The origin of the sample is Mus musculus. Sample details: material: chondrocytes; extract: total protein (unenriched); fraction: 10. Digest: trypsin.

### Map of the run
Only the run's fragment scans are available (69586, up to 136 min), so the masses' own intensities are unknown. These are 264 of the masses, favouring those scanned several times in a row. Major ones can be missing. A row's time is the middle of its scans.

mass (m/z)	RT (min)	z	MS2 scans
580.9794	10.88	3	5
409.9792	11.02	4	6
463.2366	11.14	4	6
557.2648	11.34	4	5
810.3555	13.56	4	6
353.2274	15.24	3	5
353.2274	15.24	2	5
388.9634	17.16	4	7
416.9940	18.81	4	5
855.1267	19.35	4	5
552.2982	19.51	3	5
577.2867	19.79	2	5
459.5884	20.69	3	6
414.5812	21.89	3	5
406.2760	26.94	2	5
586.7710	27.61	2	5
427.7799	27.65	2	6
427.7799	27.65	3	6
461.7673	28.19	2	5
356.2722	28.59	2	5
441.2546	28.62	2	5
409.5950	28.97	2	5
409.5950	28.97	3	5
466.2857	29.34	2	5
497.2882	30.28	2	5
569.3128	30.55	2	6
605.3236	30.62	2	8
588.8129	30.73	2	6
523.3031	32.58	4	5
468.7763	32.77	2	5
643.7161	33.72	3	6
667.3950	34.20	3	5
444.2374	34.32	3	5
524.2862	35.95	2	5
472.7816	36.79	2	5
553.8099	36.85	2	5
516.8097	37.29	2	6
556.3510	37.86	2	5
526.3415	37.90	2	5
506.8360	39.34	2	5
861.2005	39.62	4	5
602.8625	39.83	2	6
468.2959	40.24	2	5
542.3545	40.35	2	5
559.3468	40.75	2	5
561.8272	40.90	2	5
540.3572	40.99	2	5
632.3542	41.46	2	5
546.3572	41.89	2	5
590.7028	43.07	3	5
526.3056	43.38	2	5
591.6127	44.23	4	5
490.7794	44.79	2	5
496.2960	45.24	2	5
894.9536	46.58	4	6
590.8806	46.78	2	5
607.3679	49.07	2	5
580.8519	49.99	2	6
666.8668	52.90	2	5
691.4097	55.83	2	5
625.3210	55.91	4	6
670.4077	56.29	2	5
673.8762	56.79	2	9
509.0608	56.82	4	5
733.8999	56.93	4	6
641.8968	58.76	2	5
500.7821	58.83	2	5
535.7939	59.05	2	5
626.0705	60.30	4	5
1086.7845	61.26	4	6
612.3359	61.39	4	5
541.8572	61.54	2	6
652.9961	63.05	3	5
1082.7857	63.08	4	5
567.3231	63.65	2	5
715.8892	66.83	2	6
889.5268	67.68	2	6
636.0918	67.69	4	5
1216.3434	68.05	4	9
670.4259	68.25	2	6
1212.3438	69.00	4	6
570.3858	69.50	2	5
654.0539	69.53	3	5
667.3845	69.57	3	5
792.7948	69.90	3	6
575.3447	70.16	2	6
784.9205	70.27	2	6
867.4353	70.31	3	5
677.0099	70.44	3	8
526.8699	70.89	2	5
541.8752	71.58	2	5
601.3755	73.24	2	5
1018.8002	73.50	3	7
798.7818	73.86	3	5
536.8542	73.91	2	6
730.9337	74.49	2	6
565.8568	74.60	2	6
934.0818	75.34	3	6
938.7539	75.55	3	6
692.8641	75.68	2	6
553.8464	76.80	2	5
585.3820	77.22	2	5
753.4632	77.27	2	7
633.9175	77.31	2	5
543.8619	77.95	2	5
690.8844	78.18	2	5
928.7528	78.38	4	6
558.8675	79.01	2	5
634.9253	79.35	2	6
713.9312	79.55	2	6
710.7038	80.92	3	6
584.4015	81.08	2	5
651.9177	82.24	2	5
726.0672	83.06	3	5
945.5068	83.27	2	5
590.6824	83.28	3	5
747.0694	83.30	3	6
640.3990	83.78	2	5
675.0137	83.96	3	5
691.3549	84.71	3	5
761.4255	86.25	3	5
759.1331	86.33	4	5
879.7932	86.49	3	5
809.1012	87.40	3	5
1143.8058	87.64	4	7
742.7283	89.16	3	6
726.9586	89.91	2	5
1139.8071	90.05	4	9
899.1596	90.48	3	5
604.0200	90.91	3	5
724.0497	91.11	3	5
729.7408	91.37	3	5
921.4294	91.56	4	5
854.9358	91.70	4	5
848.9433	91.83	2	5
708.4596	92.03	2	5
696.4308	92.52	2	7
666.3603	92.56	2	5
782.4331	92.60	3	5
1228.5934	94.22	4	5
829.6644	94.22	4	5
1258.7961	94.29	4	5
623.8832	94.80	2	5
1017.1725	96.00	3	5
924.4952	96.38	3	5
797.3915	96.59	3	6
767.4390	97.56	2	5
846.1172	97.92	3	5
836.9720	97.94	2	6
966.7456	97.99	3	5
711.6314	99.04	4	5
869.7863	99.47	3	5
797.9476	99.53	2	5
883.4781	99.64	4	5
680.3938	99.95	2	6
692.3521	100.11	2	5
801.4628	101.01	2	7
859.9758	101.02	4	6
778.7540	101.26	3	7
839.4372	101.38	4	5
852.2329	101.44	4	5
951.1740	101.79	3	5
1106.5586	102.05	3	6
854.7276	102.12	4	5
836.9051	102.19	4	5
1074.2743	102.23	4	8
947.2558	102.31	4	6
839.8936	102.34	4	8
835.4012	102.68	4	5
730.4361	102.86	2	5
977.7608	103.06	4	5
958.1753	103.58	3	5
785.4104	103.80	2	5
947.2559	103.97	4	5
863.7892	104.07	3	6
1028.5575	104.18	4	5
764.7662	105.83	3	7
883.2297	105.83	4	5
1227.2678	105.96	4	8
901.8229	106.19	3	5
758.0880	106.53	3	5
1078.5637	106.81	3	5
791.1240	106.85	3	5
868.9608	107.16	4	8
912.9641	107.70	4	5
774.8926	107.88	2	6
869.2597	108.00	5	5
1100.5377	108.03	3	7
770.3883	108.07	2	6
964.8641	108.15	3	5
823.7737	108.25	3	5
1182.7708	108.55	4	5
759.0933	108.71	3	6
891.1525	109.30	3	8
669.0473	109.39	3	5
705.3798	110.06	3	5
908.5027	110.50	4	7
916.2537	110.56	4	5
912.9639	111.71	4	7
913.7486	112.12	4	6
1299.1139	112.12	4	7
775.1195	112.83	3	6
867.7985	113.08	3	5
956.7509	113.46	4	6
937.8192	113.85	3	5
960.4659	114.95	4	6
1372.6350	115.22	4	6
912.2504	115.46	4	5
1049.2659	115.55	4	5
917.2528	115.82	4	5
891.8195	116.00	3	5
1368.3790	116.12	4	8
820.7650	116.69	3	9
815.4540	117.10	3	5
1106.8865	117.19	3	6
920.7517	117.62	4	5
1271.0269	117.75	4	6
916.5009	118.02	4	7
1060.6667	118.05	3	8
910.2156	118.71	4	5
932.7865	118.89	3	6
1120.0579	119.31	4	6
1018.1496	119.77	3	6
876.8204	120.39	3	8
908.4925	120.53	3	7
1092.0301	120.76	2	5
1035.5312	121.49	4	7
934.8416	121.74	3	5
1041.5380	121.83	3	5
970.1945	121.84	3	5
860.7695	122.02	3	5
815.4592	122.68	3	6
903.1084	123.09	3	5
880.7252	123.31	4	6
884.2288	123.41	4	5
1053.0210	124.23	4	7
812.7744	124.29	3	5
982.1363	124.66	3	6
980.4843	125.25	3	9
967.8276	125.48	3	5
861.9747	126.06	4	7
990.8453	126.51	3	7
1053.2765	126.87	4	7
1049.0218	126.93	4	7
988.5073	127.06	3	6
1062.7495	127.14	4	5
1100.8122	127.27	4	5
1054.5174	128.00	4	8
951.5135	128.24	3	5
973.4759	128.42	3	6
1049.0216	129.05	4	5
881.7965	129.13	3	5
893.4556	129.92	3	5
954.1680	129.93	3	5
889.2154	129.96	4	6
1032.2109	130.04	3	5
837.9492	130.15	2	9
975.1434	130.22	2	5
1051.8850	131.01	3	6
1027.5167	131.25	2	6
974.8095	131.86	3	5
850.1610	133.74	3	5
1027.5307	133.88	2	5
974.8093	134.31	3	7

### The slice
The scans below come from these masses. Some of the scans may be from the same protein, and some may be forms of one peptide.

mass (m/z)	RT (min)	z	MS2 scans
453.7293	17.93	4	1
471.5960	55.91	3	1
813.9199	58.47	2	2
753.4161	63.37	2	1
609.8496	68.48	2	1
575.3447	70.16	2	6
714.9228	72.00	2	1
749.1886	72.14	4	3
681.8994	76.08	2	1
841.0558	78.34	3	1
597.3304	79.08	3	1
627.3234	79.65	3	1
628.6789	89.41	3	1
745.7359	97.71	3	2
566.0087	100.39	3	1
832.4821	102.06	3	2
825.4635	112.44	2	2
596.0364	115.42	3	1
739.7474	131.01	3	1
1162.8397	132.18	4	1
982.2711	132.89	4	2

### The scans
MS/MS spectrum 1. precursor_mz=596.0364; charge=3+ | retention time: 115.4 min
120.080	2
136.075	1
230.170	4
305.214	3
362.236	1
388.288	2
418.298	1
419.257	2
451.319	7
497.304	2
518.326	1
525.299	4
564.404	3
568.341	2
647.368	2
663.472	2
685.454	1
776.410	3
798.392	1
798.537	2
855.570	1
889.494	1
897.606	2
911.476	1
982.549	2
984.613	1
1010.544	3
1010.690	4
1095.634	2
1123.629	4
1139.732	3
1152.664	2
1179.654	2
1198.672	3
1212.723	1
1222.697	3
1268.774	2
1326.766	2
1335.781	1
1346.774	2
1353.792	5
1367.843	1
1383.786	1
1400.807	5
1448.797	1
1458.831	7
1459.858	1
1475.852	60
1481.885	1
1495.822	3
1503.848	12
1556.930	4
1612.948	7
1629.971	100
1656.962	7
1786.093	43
Labelled peaks: no ion series assigned
Plausible peptides: no peptide assigned

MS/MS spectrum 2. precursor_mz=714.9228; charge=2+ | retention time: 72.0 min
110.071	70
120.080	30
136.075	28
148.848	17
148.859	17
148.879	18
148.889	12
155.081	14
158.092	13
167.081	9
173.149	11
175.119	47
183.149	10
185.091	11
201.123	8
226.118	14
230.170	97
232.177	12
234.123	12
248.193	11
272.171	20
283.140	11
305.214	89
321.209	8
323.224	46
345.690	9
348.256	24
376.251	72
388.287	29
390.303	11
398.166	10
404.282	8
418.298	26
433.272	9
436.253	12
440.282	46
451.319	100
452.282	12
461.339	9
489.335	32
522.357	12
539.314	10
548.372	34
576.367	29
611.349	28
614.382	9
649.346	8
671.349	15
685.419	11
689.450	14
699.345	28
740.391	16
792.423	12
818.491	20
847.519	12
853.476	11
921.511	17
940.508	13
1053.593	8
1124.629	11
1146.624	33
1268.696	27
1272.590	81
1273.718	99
Labelled peaks: 305.214 whole tag | 348.256 a1+ | 376.251 b1+ | 451.319 y1+ | 461.339 a2+ | 489.335 b2+ | 548.372 a3+ | 576.367 b3+ | 611.349 y2+ | 689.450 b4+ | 740.391 y3+ | 818.491 b5+ | 853.476 y4+ | 940.508 y5+ | 1053.593 y6+
Plausible peptides:
#1 (tmtpro)-ALSLEC(cam)K(tmtpro) (almost certain, 99%)
From: Protein MON2 homolog (Mon2, Q80TL7)

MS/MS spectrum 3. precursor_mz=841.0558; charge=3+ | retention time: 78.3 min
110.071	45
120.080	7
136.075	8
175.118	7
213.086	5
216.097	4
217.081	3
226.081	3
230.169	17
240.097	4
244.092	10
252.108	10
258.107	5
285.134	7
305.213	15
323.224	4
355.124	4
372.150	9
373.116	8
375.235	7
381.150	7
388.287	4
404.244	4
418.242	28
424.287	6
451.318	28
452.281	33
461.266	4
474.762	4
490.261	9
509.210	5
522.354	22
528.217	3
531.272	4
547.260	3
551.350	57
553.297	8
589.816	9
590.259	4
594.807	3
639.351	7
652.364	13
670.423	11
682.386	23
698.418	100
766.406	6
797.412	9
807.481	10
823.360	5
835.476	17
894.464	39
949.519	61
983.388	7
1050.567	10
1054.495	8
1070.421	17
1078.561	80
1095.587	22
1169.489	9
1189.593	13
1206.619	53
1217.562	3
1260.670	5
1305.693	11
Labelled peaks: 175.118 y1+ | 305.213 whole tag | 375.235 y3+ | 490.261 y4+ | 553.297 b2+ | 652.364 b3+ | 766.406 b4+ | 823.360 y7+ | 983.388 y8+ | 1070.421 y9+ | 1169.489 y10+
Plausible peptides:
#1 (tmtpro)-M(ox)TVNESEQLVSC(cam)SMDDTVR (highly likely, 90%)
From: WD repeat-containing protein 1 (Wdr1, O88342)
Another precursor seems to contribute: (tmtpro)-FVFHNEQVYC(cam)PDC(cam)AK(tmtpro) (3+, m/z 841.42): 451.318 y1+ | 522.354 y2+ | 551.350 b2+ | 682.386 y3+ | 698.418 b3+ | 797.412 y4+ | 835.476 b4+ | 894.464 y5+ | 949.519 b5+ | 1054.495 y6+ | 1078.561 b6+ | 1206.619 b7+ | 1217.562 y7+ | 1305.693 b8+

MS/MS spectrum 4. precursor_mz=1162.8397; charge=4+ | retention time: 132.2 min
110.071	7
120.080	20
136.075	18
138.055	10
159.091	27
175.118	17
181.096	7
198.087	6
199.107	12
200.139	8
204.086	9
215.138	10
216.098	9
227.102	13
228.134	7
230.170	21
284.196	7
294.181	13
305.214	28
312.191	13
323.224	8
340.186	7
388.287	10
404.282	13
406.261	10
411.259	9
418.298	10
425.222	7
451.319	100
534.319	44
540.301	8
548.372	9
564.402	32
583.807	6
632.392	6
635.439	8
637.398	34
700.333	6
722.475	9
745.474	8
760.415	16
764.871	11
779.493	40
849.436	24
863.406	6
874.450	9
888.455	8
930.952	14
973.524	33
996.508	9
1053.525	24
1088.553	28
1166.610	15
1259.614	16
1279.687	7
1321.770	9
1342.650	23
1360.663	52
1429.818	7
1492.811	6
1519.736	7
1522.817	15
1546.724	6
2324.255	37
Labelled peaks: 136.075 immonium Y | 159.091 immonium W | 181.096 internal PT-H2O | 198.087 internal NT-H2O | 199.107 internal PT | 200.139 internal QV-CO | 215.138 internal TL | 216.098 internal NT | 227.102 internal PE | 228.134 internal QV | 284.196 internal VIA | 294.181 internal PTL-H2O | 305.214 whole tag | 312.191 internal PTL | 406.261 b1+ | 411.259 internal PTLV | 451.319 y1+ | 534.319 b2+ | 540.301 internal PTLVE | 564.402 y2+ | 635.439 y3+ | 700.333 internal PTLVEC(cam) | 722.475 y4+ | 760.415 b4+ | 779.493 y5+ | 874.450 b5+ | 973.524 b6+ | 1088.553 b7+ | 1259.614 b9+ | 1342.650 b10-H2O+ | 1360.663 b10+
Plausible peptides:
#1 (tmtpro)-TQPENVDGNTWSQVIALYPTLVEC(cam)ITC(cam)SSSDVGSALK(tmtpro) (highly likely, 90%)
From: Protein MON2 homolog (Mon2, Q80TL7)

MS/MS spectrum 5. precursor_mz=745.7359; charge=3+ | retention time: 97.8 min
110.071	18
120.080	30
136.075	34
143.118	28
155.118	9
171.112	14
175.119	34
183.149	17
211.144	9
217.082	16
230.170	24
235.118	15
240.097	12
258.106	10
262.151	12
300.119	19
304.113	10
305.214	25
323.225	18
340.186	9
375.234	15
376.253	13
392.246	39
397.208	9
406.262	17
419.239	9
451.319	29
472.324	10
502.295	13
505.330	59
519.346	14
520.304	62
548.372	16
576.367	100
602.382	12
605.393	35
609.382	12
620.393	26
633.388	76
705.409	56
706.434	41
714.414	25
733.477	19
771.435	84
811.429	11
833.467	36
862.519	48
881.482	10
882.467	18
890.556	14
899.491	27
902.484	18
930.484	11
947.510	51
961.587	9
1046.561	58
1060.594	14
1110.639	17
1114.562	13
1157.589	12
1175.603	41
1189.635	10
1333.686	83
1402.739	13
Labelled peaks: 120.080 immonium F | 175.119 y1+ | 183.149 internal PL-CO | 211.144 internal PL | 240.097 internal EQ-H2O | 258.106 internal EQ | 262.151 y2+ | 305.214 whole tag | 340.186 internal PLE | 375.234 y3+ | 392.246 b1+ | 397.208 internal GPLE | 505.330 b2+ | 548.372 a3+ | 576.367 b3+ | 705.409 b4+ | 714.414 y6+ | 771.435 y7+ | 833.467 b5+ | 881.482 y8-H2O+ | 882.467 y8-NH3+ | 899.491 y8+ | 930.484 b6-NH3+ | 947.510 b6+ | 1046.561 y9+ | 1060.594 b7+ | 1157.589 y10-H2O+ | 1175.603 y10+ | 1189.635 b8+ | 1402.739 y12+
Plausible peptides:
#1 (tmtpro)-SLAEQNLEFQGPLEISR (almost certain, 99%)
From: Vacuolar protein sorting-associated protein 37C (Vps37c, Q8R105)

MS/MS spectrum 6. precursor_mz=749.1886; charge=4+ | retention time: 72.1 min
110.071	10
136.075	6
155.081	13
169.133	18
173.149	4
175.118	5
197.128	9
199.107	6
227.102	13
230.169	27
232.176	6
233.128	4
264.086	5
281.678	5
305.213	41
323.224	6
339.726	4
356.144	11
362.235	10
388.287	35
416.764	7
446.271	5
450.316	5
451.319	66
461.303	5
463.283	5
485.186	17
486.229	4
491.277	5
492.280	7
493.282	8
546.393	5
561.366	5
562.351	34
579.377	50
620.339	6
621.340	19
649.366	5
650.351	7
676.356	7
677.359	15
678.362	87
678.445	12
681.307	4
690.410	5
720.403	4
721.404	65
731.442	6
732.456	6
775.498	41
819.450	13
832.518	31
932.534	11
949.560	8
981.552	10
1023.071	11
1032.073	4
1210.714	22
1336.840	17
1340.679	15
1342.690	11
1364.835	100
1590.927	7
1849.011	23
Labelled peaks: 155.081 internal GP | 169.133 internal PV-CO | 197.128 internal PV | 199.107 internal PE-CO | 227.102 internal PE | 281.678 b2++ | 305.213 whole tag | 339.726 y3++ | 356.144 internal PEE | 416.764 y5++ | 451.319 y1+ | 485.186 internal PEEE | 546.393 internal LK(tmtpro) | 561.366 y2-H2O+ | 562.351 b2+ | 579.377 y2+ | 678.445 y3+ | 690.410 b4+ | 721.404 b14+++ | 731.442 b8++ | 732.456 internal GELK(tmtpro) | 775.498 y4+ | 819.450 b5+ | 832.518 y5+ | 932.534 b6+ | 981.552 b12++ | 1023.071 b13-H2O++ | 1032.073 b13++ | 1336.840 a7+ | 1364.835 b7+ | 1590.927 b9+ | 1849.011 b11+
Plausible peptides:
#1 K(tmtpro)EAGELK(tmtpro)PEEEITVGPVQK(tmtpro) (highly likely, 95%)
#2 (tmtpro)-KEAGELK(tmtpro)PEEEITVGPVQK(tmtpro) (less likely, 5%)
From: Coatomer subunit beta (Copb1, Q9JIF7)

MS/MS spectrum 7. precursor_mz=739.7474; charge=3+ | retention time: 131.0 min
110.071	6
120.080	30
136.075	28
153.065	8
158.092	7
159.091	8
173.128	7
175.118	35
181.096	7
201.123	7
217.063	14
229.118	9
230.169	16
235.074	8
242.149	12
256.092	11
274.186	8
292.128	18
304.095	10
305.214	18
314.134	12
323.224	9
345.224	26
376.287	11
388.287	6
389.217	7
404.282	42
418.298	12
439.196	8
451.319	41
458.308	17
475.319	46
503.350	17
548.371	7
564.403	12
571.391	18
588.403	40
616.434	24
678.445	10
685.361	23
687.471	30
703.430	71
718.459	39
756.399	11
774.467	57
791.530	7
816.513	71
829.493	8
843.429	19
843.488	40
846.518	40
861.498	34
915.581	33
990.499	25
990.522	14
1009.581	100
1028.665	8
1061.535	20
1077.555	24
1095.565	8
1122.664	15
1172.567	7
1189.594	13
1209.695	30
Labelled peaks: 120.080 immonium F | 136.075 immonium Y | 158.092 y1-NH3+ | 173.128 internal SI-CO | 175.118 y1+ | 201.123 internal SI | 217.063 internal SM(ox)-H2O | 229.118 internal ID | 235.074 internal SM(ox) | 274.186 y2+ | 292.128 internal YQ | 305.214 whole tag | 345.224 y3+ | 376.287 a1+ | 389.217 internal QFL | 404.282 b1+ | 439.196 internal YQF | 458.308 y4+ | 475.319 b2+ | 571.391 y5+ | 588.403 b3+ | 703.430 b4+ | 718.459 y6+ | 774.467 b5+ | 829.493 y7-NH3+ | 843.488 b6-H2O+ | 846.518 y7+ | 861.498 b6+ | 990.522 b7-H2O+ | 1009.581 y8+ | 1077.555 b8-H2O+ | 1095.565 b8+ | 1122.664 y9+ | 1209.695 y10+
Plausible peptides:
#1 (tmtpro)-VAIDASM(ox)SIYQFLIAVR (almost certain, 99%)
From: Flap endonuclease 1 (Fen1, P39749)
Another precursor seems to contribute: (tmtpro)-VVLAEVIQAFSAPENAVR (3+, m/z 739.76): 503.350 b2+ | 616.434 b3+ | 685.361 y6+ | 687.471 b4+ | 756.399 y7+ | 816.513 b5+ | 843.429 y8+ | 915.581 b6+ | 990.499 y9+ | 1028.665 b7+ | 1061.535 y10+ | 1189.594 y11+

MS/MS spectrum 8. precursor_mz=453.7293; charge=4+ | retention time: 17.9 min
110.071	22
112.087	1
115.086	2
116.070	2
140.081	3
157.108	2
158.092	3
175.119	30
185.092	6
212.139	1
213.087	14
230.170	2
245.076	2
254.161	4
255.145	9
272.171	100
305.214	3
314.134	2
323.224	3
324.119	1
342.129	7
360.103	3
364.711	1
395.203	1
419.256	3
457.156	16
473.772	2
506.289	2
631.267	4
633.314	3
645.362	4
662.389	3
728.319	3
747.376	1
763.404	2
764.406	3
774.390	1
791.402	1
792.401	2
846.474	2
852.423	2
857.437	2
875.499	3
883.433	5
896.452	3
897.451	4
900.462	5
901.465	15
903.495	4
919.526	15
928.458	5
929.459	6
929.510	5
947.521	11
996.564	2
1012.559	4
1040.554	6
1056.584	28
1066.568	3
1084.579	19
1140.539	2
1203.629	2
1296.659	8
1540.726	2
Labelled peaks: 110.071 immonium H | 112.087 immonium R-NH3 | 157.108 y1-H2O+ | 158.092 y1-NH3+ | 175.119 y1+ | 185.092 internal PS | 213.087 internal PD | 245.076 internal DE | 254.161 y2-H2O+ | 255.145 y2-NH3+ | 272.171 y2+ | 305.214 whole tag | 324.119 internal PDE-H2O | 342.129 internal PDE | 360.103 internal DED | 419.256 b1+ | 457.156 internal PDED | 506.289 b2+ | 631.267 y5+ | 645.362 b3-NH3+ | 662.389 b3+ | 728.319 y6+ | 846.474 b5+ | 919.526 a6+ | 929.510 b6-H2O+ | 947.521 b6+ | 1056.584 a7+ | 1066.568 b7-H2O+ | 1084.579 b7+ | 1296.659 b9+ | 1540.726 b11+
Plausible peptides:
#1 (tmtpro)-NSRPSTHPDEDPR (almost certain, 99%)
From: BRISC complex subunit Abraxas 2 (Abraxas2, Q3TCJ1)

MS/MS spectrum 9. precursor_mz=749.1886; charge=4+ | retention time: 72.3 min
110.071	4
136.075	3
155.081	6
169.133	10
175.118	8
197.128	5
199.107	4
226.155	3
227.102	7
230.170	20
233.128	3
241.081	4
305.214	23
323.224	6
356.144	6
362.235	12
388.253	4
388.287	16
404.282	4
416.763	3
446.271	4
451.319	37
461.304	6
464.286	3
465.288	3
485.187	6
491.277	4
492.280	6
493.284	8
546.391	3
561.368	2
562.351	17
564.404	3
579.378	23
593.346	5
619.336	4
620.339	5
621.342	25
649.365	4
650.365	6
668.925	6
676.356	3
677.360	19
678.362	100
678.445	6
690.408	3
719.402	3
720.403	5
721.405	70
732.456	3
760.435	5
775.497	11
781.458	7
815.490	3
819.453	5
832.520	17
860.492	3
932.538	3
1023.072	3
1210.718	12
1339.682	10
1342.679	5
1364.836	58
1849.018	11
The same precursor as scan 6 and at about the same time. Shared peaks include scan 6's b11+, b14+++, y1+, y2+, y3+, y4+, y5+ and y5++.
Labelled peaks: 305.214 whole tag | 356.144 internal PEE | 388.253 y4++ | 416.763 y5++ | 451.319 y1+ | 485.187 internal PEEE | 561.368 y2-H2O+ | 562.351 b2+ | 579.378 y2+ | 678.445 y3+ | 690.408 b4+ | 721.405 b14+++ | 732.456 internal GELK(tmtpro) | 775.497 y4+ | 815.490 y5-NH3+ | 819.453 b5+ | 832.520 y5+ | 860.492 b10++ | 932.538 b6+ | 1023.072 b13-H2O++ | 1364.836 b7+ | 1849.018 b11+
Plausible peptides:
#1 K(tmtpro)EAGELK(tmtpro)PEEEITVGPVQK(tmtpro) (more likely than not, 70%)
#2 (tmtpro)-KEAGELK(tmtpro)PEEEITVGPVQK(tmtpro) (less likely, 30%)
From: Coatomer subunit beta (Copb1, Q9JIF7)

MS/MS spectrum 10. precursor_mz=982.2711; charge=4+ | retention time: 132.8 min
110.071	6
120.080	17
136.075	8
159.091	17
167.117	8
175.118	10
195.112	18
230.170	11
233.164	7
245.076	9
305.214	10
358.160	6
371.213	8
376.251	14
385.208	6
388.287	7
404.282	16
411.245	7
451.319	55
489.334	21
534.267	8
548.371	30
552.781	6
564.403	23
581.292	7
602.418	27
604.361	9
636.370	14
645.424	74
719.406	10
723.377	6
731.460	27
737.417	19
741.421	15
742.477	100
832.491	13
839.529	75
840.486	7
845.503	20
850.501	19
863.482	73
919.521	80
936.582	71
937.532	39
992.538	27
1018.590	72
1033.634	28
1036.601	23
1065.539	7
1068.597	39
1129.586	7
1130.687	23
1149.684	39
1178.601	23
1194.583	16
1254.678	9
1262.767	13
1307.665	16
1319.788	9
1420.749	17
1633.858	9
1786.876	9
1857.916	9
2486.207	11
Labelled peaks: 110.071 immonium H | 120.080 immonium F | 175.118 y1+ | 305.214 whole tag | 358.160 internal DEI | 376.251 b1+ | 385.208 internal IVDG | 411.245 y3+ | 489.334 b2+ | 602.418 b3+ | 731.460 b4+ | 845.503 b5+ | 863.482 y7+ | 992.538 b6+ | 1065.539 y9+ | 1178.601 b8+ | 1194.583 y10+ | 1307.665 y11+ | 1420.749 y12+ | 1633.858 y15+
Plausible peptides:
#1 (tmtpro)-ALLENM(ox)EGLFLAVDEIVDGGVILESDPQQVVHR (highly likely, 90%)
From: Coatomer subunit zeta-1 (Copz1, P61924)
Another precursor seems to contribute: (tmtpro)-VMTTLSVLLGVDLGSMDEEEEAATPPPPPPPK(tmtpro) (4+, m/z 982.27): 451.319 y1+ | 548.371 y2+ | 636.370 b3+ | 645.424 y3+ | 737.417 b4+ | 742.477 y4+ | 839.529 y5+ | 850.501 b5+ | 936.582 y6+ | 937.532 b6+ | 1033.634 y7+ | 1036.601 b7+ | 1130.687 y8+ | 1149.684 b8+ | 1262.767 b9+ | 1319.788 b10+

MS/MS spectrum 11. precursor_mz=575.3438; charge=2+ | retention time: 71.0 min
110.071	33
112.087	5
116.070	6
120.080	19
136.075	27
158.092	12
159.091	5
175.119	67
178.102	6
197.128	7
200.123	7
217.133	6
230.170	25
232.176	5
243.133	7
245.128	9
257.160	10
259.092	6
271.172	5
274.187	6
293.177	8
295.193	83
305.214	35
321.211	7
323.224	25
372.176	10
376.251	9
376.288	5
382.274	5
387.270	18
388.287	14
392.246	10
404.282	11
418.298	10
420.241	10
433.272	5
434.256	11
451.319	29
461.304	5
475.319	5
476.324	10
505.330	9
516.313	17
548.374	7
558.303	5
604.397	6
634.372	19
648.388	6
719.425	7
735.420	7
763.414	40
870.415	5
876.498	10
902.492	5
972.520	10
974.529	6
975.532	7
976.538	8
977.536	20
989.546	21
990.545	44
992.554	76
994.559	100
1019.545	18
Labelled peaks: 112.087 immonium R-NH3 | 158.092 y1-NH3+ | 175.119 y1+ | 257.160 y2-NH3+ | 274.187 y2+ | 305.214 whole tag | 372.176 internal IEE | 387.270 y3+ | 392.246 b1+ | 505.330 b2+ | 516.313 y4+ | 634.372 b3+ | 735.420 a4+ | 763.414 b4+ | 876.498 b5+
Plausible peptides:
#1 (tmtpro)-SIEEIVR (almost certain, 99%)
From: Flap endonuclease 1 (Fen1, P39749)

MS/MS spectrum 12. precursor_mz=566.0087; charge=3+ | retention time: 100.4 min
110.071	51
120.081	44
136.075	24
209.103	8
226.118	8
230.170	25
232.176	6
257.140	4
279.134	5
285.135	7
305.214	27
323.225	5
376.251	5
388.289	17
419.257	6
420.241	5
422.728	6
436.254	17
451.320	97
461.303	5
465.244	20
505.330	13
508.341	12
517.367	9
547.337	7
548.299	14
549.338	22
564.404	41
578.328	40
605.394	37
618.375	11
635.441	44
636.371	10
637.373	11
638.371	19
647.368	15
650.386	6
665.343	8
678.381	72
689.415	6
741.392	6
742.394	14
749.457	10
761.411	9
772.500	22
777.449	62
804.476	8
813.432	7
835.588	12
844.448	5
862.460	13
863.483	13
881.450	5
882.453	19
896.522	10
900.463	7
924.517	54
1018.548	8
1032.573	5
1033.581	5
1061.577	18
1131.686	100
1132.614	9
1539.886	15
Labelled peaks: 110.071 immonium H | 120.081 immonium F | 209.103 internal HA | 257.140 internal FH-CO | 285.135 internal FH | 305.214 whole tag | 436.254 b1+ | 451.320 y1+ | 549.338 b2+ | 564.404 y2+ | 635.441 y3+ | 650.386 a3+ | 678.381 b3+ | 749.457 a4+ | 772.500 y4+ | 777.449 b4+ | 896.522 a5+ | 924.517 b5+ | 1033.581 a6+ | 1061.577 b6+ | 1132.614 b7+
Plausible peptides:
#1 (tmtpro)-MLEVFHAIK(tmtpro) (almost certain, 99%)
From: Coatomer subunit beta (Copb1, Q9JIF7)

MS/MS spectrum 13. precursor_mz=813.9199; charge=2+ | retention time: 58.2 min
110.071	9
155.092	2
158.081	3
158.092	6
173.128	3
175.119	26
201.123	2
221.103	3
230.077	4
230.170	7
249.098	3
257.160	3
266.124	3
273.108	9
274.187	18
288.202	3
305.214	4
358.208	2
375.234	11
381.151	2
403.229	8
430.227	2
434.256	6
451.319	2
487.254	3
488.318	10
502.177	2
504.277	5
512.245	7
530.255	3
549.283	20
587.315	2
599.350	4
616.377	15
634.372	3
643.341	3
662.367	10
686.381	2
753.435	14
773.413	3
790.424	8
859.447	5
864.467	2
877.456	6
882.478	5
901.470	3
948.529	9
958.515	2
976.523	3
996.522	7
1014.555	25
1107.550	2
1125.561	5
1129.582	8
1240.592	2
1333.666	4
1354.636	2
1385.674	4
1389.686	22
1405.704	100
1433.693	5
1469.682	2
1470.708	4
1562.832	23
Labelled peaks: 158.092 y1-NH3+ | 175.119 y1+ | 257.160 y2-NH3+ | 274.187 y2+ | 305.214 whole tag | 403.229 y3+ | 434.256 b1+ | 487.254 y4-NH3+ | 504.277 y4+ | 549.283 b2+ | 587.315 y5-CH4SO+ | 634.372 a3+ | 662.367 b3+ | 686.381 y6-CH4SO+ | 773.413 y7-CH4SO+ | 790.424 b4+ | 859.447 b5-H2O+ | 877.456 b5+ | 901.470 y8-CH4SO+ | 948.529 a6+ | 958.515 b6-H2O+ | 976.523 b6+ | 1014.555 y9-CH4SO+ | 1129.582 y10-CH4SO+
Plausible peptides:
#1 (tmtpro)-EDIQSVM(ox)TEVR (almost certain, 99%)
From: Coatomer subunit beta (Copb1, Q9JIF7)

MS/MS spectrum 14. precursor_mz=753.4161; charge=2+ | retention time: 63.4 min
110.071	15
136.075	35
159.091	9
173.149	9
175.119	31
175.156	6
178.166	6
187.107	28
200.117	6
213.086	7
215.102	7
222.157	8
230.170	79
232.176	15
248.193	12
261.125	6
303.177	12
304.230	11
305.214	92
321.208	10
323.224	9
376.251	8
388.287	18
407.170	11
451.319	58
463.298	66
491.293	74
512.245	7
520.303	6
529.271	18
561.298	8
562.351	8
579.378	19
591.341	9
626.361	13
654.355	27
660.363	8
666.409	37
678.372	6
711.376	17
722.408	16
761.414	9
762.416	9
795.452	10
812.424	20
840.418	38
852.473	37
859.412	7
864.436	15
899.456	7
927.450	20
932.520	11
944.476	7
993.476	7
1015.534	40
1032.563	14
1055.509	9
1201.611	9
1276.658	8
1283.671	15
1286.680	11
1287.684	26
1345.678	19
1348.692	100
Labelled peaks: 136.075 immonium Y | 159.091 immonium W | 305.214 whole tag | 451.319 y1+ | 463.298 a1+ | 491.293 b1+ | 562.351 y2-NH3+ | 579.378 y2+ | 626.361 a2+ | 654.355 b2+ | 666.409 y3+ | 711.376 b3+ | 795.452 y4+ | 812.424 a4+ | 840.418 b4+ | 852.473 y5+ | 899.456 a5+ | 927.450 b5+ | 1015.534 y6+ | 1055.509 b6+
Plausible peptides:
#1 (tmtpro)-WYGESQK(tmtpro) (almost certain, 99%)
From: Outer mitochondrial transmembrane helix translocase (Atad1, Q9D5T0)

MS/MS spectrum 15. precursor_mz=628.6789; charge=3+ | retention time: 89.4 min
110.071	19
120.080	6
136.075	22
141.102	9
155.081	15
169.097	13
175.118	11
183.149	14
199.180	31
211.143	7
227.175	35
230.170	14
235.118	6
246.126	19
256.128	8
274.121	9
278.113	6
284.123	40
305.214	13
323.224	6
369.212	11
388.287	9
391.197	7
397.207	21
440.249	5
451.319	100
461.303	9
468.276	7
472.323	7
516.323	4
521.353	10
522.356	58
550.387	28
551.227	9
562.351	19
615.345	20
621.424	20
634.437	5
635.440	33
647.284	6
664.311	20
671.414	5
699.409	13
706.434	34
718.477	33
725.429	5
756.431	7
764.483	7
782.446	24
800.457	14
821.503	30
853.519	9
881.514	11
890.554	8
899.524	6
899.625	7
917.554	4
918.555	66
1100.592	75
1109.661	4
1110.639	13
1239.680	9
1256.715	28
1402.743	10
Labelled peaks: 136.075 immonium Y | 246.126 a2+ | 256.128 internal SPA | 274.121 b2+ | 305.214 whole tag | 391.197 internal IYN | 451.319 y1+ | 550.387 y2+ | 551.227 b4+ | 621.424 y3+ | 647.284 b5-NH3+ | 664.311 b5+ | 718.477 y4+
Plausible peptides:
#1 C(cam)IYNLLQSSSPAVK(tmtpro) (almost certain, 99%)
From: Coatomer subunit beta (Copb1, Q9JIF7)

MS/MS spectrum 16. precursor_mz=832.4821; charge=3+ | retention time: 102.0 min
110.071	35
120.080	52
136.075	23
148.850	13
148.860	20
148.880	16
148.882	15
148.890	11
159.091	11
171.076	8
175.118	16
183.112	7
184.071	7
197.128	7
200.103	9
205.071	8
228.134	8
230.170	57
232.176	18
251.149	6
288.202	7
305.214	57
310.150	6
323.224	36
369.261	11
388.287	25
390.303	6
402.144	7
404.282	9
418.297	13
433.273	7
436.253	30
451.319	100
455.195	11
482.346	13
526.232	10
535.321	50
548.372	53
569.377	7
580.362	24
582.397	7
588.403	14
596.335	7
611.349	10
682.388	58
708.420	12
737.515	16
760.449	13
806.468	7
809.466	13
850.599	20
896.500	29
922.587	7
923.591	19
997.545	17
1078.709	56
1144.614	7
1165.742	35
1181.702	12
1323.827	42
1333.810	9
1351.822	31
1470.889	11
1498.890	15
Labelled peaks: 120.080 immonium F | 159.091 immonium W | 305.214 whole tag | 369.261 b1++ | 451.319 y1+ | 482.346 b3++ | 580.362 y2+ | 708.420 y3+ | 737.515 b1+ | 809.466 y4+ | 850.599 b2+ | 896.500 y5+ | 997.545 y6+ | 1078.709 b4+ | 1144.614 y7+ | 1165.742 b5+ | 1323.827 a6+ | 1333.810 b6-H2O+ | 1351.822 b6+ | 1470.889 a7+ | 1498.890 b7+
Plausible peptides:
#1 (tmtpro)-K(tmtpro)LLDSWFTSTQEK(tmtpro) (almost certain, 99%)
From: Protein jagunal homolog 1 (Jagn1, Q5XKN4)

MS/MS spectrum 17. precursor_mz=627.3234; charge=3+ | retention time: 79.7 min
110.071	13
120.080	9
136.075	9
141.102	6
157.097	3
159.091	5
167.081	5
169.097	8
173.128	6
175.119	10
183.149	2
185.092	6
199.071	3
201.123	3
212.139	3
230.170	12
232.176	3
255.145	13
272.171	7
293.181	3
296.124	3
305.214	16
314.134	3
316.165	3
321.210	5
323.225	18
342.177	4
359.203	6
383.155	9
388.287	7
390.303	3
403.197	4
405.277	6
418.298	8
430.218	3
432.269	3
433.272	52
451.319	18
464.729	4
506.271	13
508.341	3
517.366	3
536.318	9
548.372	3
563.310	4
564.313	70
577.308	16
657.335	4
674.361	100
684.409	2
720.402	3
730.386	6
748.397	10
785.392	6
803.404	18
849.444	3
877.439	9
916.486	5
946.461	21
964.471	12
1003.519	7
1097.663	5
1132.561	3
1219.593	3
Labelled peaks: 120.080 immonium F | 141.102 internal PA-CO | 157.097 internal PS-CO | 167.081 internal PS-H2O | 169.097 internal PA | 173.128 internal SL-CO | 175.119 y1+ | 185.092 internal PS | 201.123 internal SL | 255.145 y2-NH3+ | 272.171 y2+ | 296.124 internal PSE-H2O | 305.214 whole tag | 314.134 internal PSE | 316.165 internal PAF | 342.177 y3-NH3+ | 359.203 y3+ | 403.197 internal PAFS | 405.277 a1+ | 433.272 b1+ | 506.271 y4+ | 536.318 a2+ | 564.313 b2+ | 577.308 y5+ | 657.335 y6-NH3+ | 674.361 y6+ | 720.402 a4+ | 730.386 b4-H2O+ | 748.397 b4+ | 785.392 y7-H2O+ | 803.404 y7+ | 849.444 a5+ | 877.439 b5+ | 916.486 y8+ | 946.461 b6-H2O+ | 964.471 b6+ | 1003.519 y9+ | 1132.561 y10+ | 1219.593 y11+
Plausible peptides:
#1 (tmtpro)-QMPSESLEPAFSPR (almost certain, 99%)
From: BRISC complex subunit Abraxas 2 (Abraxas2, Q3TCJ1)

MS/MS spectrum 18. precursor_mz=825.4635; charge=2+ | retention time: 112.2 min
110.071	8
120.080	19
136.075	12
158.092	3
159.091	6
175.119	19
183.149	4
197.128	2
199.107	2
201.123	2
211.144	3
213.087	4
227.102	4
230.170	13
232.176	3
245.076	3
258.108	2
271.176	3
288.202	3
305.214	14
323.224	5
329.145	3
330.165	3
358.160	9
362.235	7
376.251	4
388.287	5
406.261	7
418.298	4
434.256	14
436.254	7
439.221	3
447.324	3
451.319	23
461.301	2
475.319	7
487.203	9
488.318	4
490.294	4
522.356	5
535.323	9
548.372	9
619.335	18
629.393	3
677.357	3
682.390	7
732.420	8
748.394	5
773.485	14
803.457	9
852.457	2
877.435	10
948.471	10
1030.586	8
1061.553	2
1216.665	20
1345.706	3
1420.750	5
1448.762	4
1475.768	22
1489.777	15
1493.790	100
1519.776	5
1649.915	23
Labelled peaks: 158.092 y1-NH3+ | 159.091 immonium W | 175.119 y1+ | 258.108 internal GAE | 271.176 y2-NH3+ | 288.202 y2+ | 305.214 whole tag | 329.145 internal GAEA | 406.261 a1+ | 434.256 b1+ | 488.318 y4+ | 677.357 b3+ | 748.394 b4+ | 773.485 y7+ | 877.435 b5+ | 948.471 b6+ | 1030.586 y10+ | 1061.553 b7+ | 1216.665 y11+ | 1649.915 precursor+
Plausible peptides:
#1 (tmtpro)-EWGAEALTSLIR (almost certain, 99%)
From: Protein MON2 homolog (Mon2, Q80TL7)

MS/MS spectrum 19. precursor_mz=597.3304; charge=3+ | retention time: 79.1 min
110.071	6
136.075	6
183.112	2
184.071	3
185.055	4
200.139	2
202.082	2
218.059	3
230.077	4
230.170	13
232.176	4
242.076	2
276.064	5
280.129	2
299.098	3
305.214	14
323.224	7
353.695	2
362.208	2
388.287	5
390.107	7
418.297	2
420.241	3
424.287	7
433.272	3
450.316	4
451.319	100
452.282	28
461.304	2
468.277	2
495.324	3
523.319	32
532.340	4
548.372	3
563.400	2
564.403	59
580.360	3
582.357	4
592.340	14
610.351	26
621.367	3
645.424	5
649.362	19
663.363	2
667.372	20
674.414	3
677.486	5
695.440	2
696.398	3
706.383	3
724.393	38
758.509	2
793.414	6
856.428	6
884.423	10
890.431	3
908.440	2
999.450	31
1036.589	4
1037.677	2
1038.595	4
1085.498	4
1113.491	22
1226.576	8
Labelled peaks: 184.071 internal SGG-H2O | 202.082 internal SGG | 218.059 internal GC(cam) | 230.077 internal DN | 276.064 internal C(cam)D | 305.214 whole tag | 390.107 internal C(cam)DN | 424.287 a1+ | 451.319 y1+ | 452.282 b1+ | 495.324 a2+ | 523.319 b2+ | 564.403 y2+ | 582.357 a3+ | 592.340 b3-H2O+ | 610.351 b3+ | 649.362 b4-H2O+ | 667.372 b4+ | 677.486 y3+ | 696.398 a5+ | 706.383 b5-H2O+ | 724.393 b5+ | 856.428 a6+ | 884.423 b6+ | 999.450 b7+ | 1085.498 a8+ | 1113.491 b8+ | 1226.576 b9+
Plausible peptides:
#1 (tmtpro)-FASGGC(cam)DNLIK(tmtpro) (almost certain, 99%)
From: Protein SEC13 homolog (Sec13, Q9D1M0)

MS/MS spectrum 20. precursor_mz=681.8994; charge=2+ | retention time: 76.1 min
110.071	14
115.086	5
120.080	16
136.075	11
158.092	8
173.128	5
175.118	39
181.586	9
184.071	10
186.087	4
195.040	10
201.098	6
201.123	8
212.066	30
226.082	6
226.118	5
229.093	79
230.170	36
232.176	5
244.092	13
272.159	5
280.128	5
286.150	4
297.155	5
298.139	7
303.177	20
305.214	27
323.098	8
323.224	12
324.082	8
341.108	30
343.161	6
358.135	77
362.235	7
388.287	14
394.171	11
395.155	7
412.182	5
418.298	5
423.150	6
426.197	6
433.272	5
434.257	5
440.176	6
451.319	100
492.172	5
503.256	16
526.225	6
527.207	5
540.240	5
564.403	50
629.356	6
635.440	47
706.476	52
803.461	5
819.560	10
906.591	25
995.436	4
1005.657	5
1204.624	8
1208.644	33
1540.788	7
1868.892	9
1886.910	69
Labelled peaks: 173.128 internal SL-CO | 201.098 a2+ | 201.123 internal SL | 212.066 b2-NH3+ | 226.082 internal NE-H2O | 229.093 b2+ | 244.092 internal NE | 272.159 internal SLA | 305.214 whole tag | 341.108 b3-NH3+ | 343.161 internal NEV | 358.135 b3+ | 440.176 b4-NH3+ | 451.319 y1+ | 526.225 b5-H2O+ | 527.207 b5-NH3+ | 564.403 y2+ | 635.440 y3+ | 706.476 y4+ | 819.560 y5+ | 906.591 y6+ | 1005.657 y7+
Plausible peptides:
#1 NNEVSLAALK(tmtpro) (almost certain, 99%)
From: Protein MON2 homolog (Mon2, Q80TL7)

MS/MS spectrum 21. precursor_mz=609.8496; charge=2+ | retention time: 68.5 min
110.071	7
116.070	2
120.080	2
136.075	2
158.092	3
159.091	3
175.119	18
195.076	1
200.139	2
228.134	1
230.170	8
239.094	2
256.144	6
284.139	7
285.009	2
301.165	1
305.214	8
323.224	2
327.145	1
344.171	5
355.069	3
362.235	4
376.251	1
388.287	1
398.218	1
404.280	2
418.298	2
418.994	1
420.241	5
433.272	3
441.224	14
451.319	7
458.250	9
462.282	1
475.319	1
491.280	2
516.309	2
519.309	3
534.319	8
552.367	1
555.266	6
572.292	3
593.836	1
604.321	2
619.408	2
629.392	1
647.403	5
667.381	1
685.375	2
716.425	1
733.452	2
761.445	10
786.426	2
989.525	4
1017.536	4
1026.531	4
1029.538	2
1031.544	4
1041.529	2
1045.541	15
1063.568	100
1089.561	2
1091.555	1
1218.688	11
Labelled peaks: 158.092 y1-NH3+ | 159.091 immonium W | 175.119 y1+ | 305.214 whole tag | 344.171 y2-NH3+ | 362.235 b1+ | 433.272 b2+ | 441.224 y3-NH3+ | 458.250 y3+ | 516.309 b3-H2O+ | 534.319 b3+ | 555.266 y4-NH3+ | 572.292 y4+ | 619.408 a4+ | 629.392 b4-H2O+ | 647.403 b4+ | 685.375 y5+ | 733.452 a5+ | 761.445 b5+ | 786.426 y6+ | 1218.688 precursor+
Plausible peptides:
#1 (tmtpro)-GATLNPWR (almost certain, 99%)
From: NLR family member X1 (Nlrx1, Q3TL44)

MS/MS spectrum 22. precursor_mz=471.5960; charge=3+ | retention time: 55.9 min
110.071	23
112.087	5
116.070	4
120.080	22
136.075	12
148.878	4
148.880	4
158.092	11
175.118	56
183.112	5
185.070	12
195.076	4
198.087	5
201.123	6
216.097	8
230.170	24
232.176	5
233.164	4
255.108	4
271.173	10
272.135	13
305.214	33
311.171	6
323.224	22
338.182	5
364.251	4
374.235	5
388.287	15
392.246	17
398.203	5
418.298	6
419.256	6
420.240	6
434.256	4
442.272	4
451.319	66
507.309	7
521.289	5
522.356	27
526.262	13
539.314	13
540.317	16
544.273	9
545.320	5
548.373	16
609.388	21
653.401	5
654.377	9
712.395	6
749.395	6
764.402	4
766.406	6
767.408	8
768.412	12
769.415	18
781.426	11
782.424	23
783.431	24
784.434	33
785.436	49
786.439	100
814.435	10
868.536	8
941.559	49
Labelled peaks: 198.087 b2-H2O+ | 216.097 b2+ | 305.214 whole tag | 311.171 b3-H2O+ | 398.203 b4-H2O+ | 451.319 y1+ | 522.356 y2+ | 526.262 b5-H2O+ | 544.273 b5+ | 609.388 y3+
Plausible peptides:
#1 QSLSQM(ox)LSAK(tmtpro) (almost certain, 99%)
From: Coatomer subunit beta (Copb1, Q9JIF7)

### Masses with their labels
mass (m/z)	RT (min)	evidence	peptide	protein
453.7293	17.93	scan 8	(tmtpro)-NSRPSTHPDEDPR	Abraxas2
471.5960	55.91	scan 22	QSLSQM(ox)LSAK(tmtpro)	Copb1
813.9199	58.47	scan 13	(tmtpro)-EDIQSVM(ox)TEVR	Copb1
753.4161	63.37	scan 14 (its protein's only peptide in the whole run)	(tmtpro)-WYGESQK(tmtpro)	Atad1 (rests on one peptide)
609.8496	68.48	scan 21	(tmtpro)-GATLNPWR	Nlrx1
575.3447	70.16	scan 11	(tmtpro)-SIEEIVR	Fen1
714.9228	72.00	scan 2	(tmtpro)-ALSLEC(cam)K(tmtpro)	Mon2
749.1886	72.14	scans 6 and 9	K(tmtpro)EAGELK(tmtpro)PEEEITVGPVQK(tmtpro) (site uncertain)	Copb1
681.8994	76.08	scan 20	NNEVSLAALK(tmtpro)	Mon2
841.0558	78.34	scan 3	(tmtpro)-M(ox)TVNESEQLVSC(cam)SMDDTVR	Wdr1
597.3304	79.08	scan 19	(tmtpro)-FASGGC(cam)DNLIK(tmtpro)	Sec13
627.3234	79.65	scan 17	(tmtpro)-QMPSESLEPAFSPR	Abraxas2
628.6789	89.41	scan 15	C(cam)IYNLLQSSSPAVK(tmtpro)	Copb1
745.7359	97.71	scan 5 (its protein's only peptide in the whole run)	(tmtpro)-SLAEQNLEFQGPLEISR	Vps37c (rests on one peptide)
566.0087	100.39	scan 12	(tmtpro)-MLEVFHAIK(tmtpro)	Copb1
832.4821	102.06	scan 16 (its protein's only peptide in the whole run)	(tmtpro)-K(tmtpro)LLDSWFTSTQEK(tmtpro)	Jagn1 (rests on one peptide)
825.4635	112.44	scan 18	(tmtpro)-EWGAEALTSLIR	Mon2
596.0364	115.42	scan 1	unknown	-
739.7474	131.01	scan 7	(tmtpro)-VAIDASM(ox)SIYQFLIAVR	Fen1
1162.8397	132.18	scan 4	(tmtpro)-TQPENVDGNTWSQVIALYPTLVEC(cam)ITC(cam)SSSDVGSALK(tmtpro)	Mon2
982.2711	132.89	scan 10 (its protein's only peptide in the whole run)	(tmtpro)-ALLENM(ox)EGLFLAVDEIVDGGVILESDPQQVVHR	Copz1 (rests on one peptide)

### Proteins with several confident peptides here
- Scans 2, 4, 18 and 20: 4 peptides of Protein MON2 homolog (Mon2, Q80TL7). These scans cover residues 23-29, 831-842, 1156-1165 and 1657-1693 of its 1715 residues.
- Scans 6, 9, 12, 13, 15 and 22: 5 peptides of Coatomer subunit beta (Copb1, Q9JIF7). These scans cover residues 248-261, 442-450, 470-480, 495-513 and 637-646 of its 953 residues.
- Scans 7 and 11: 2 peptides of Flap endonuclease 1 (Fen1, P39749). These scans cover residues 31-47 and 253-259 of its 378 residues.
- Scans 8 and 17: 2 peptides of BRISC complex subunit Abraxas 2 (Abraxas2, Q3TCJ1). These scans cover residues 269-282 and 396-408 of its 415 residues.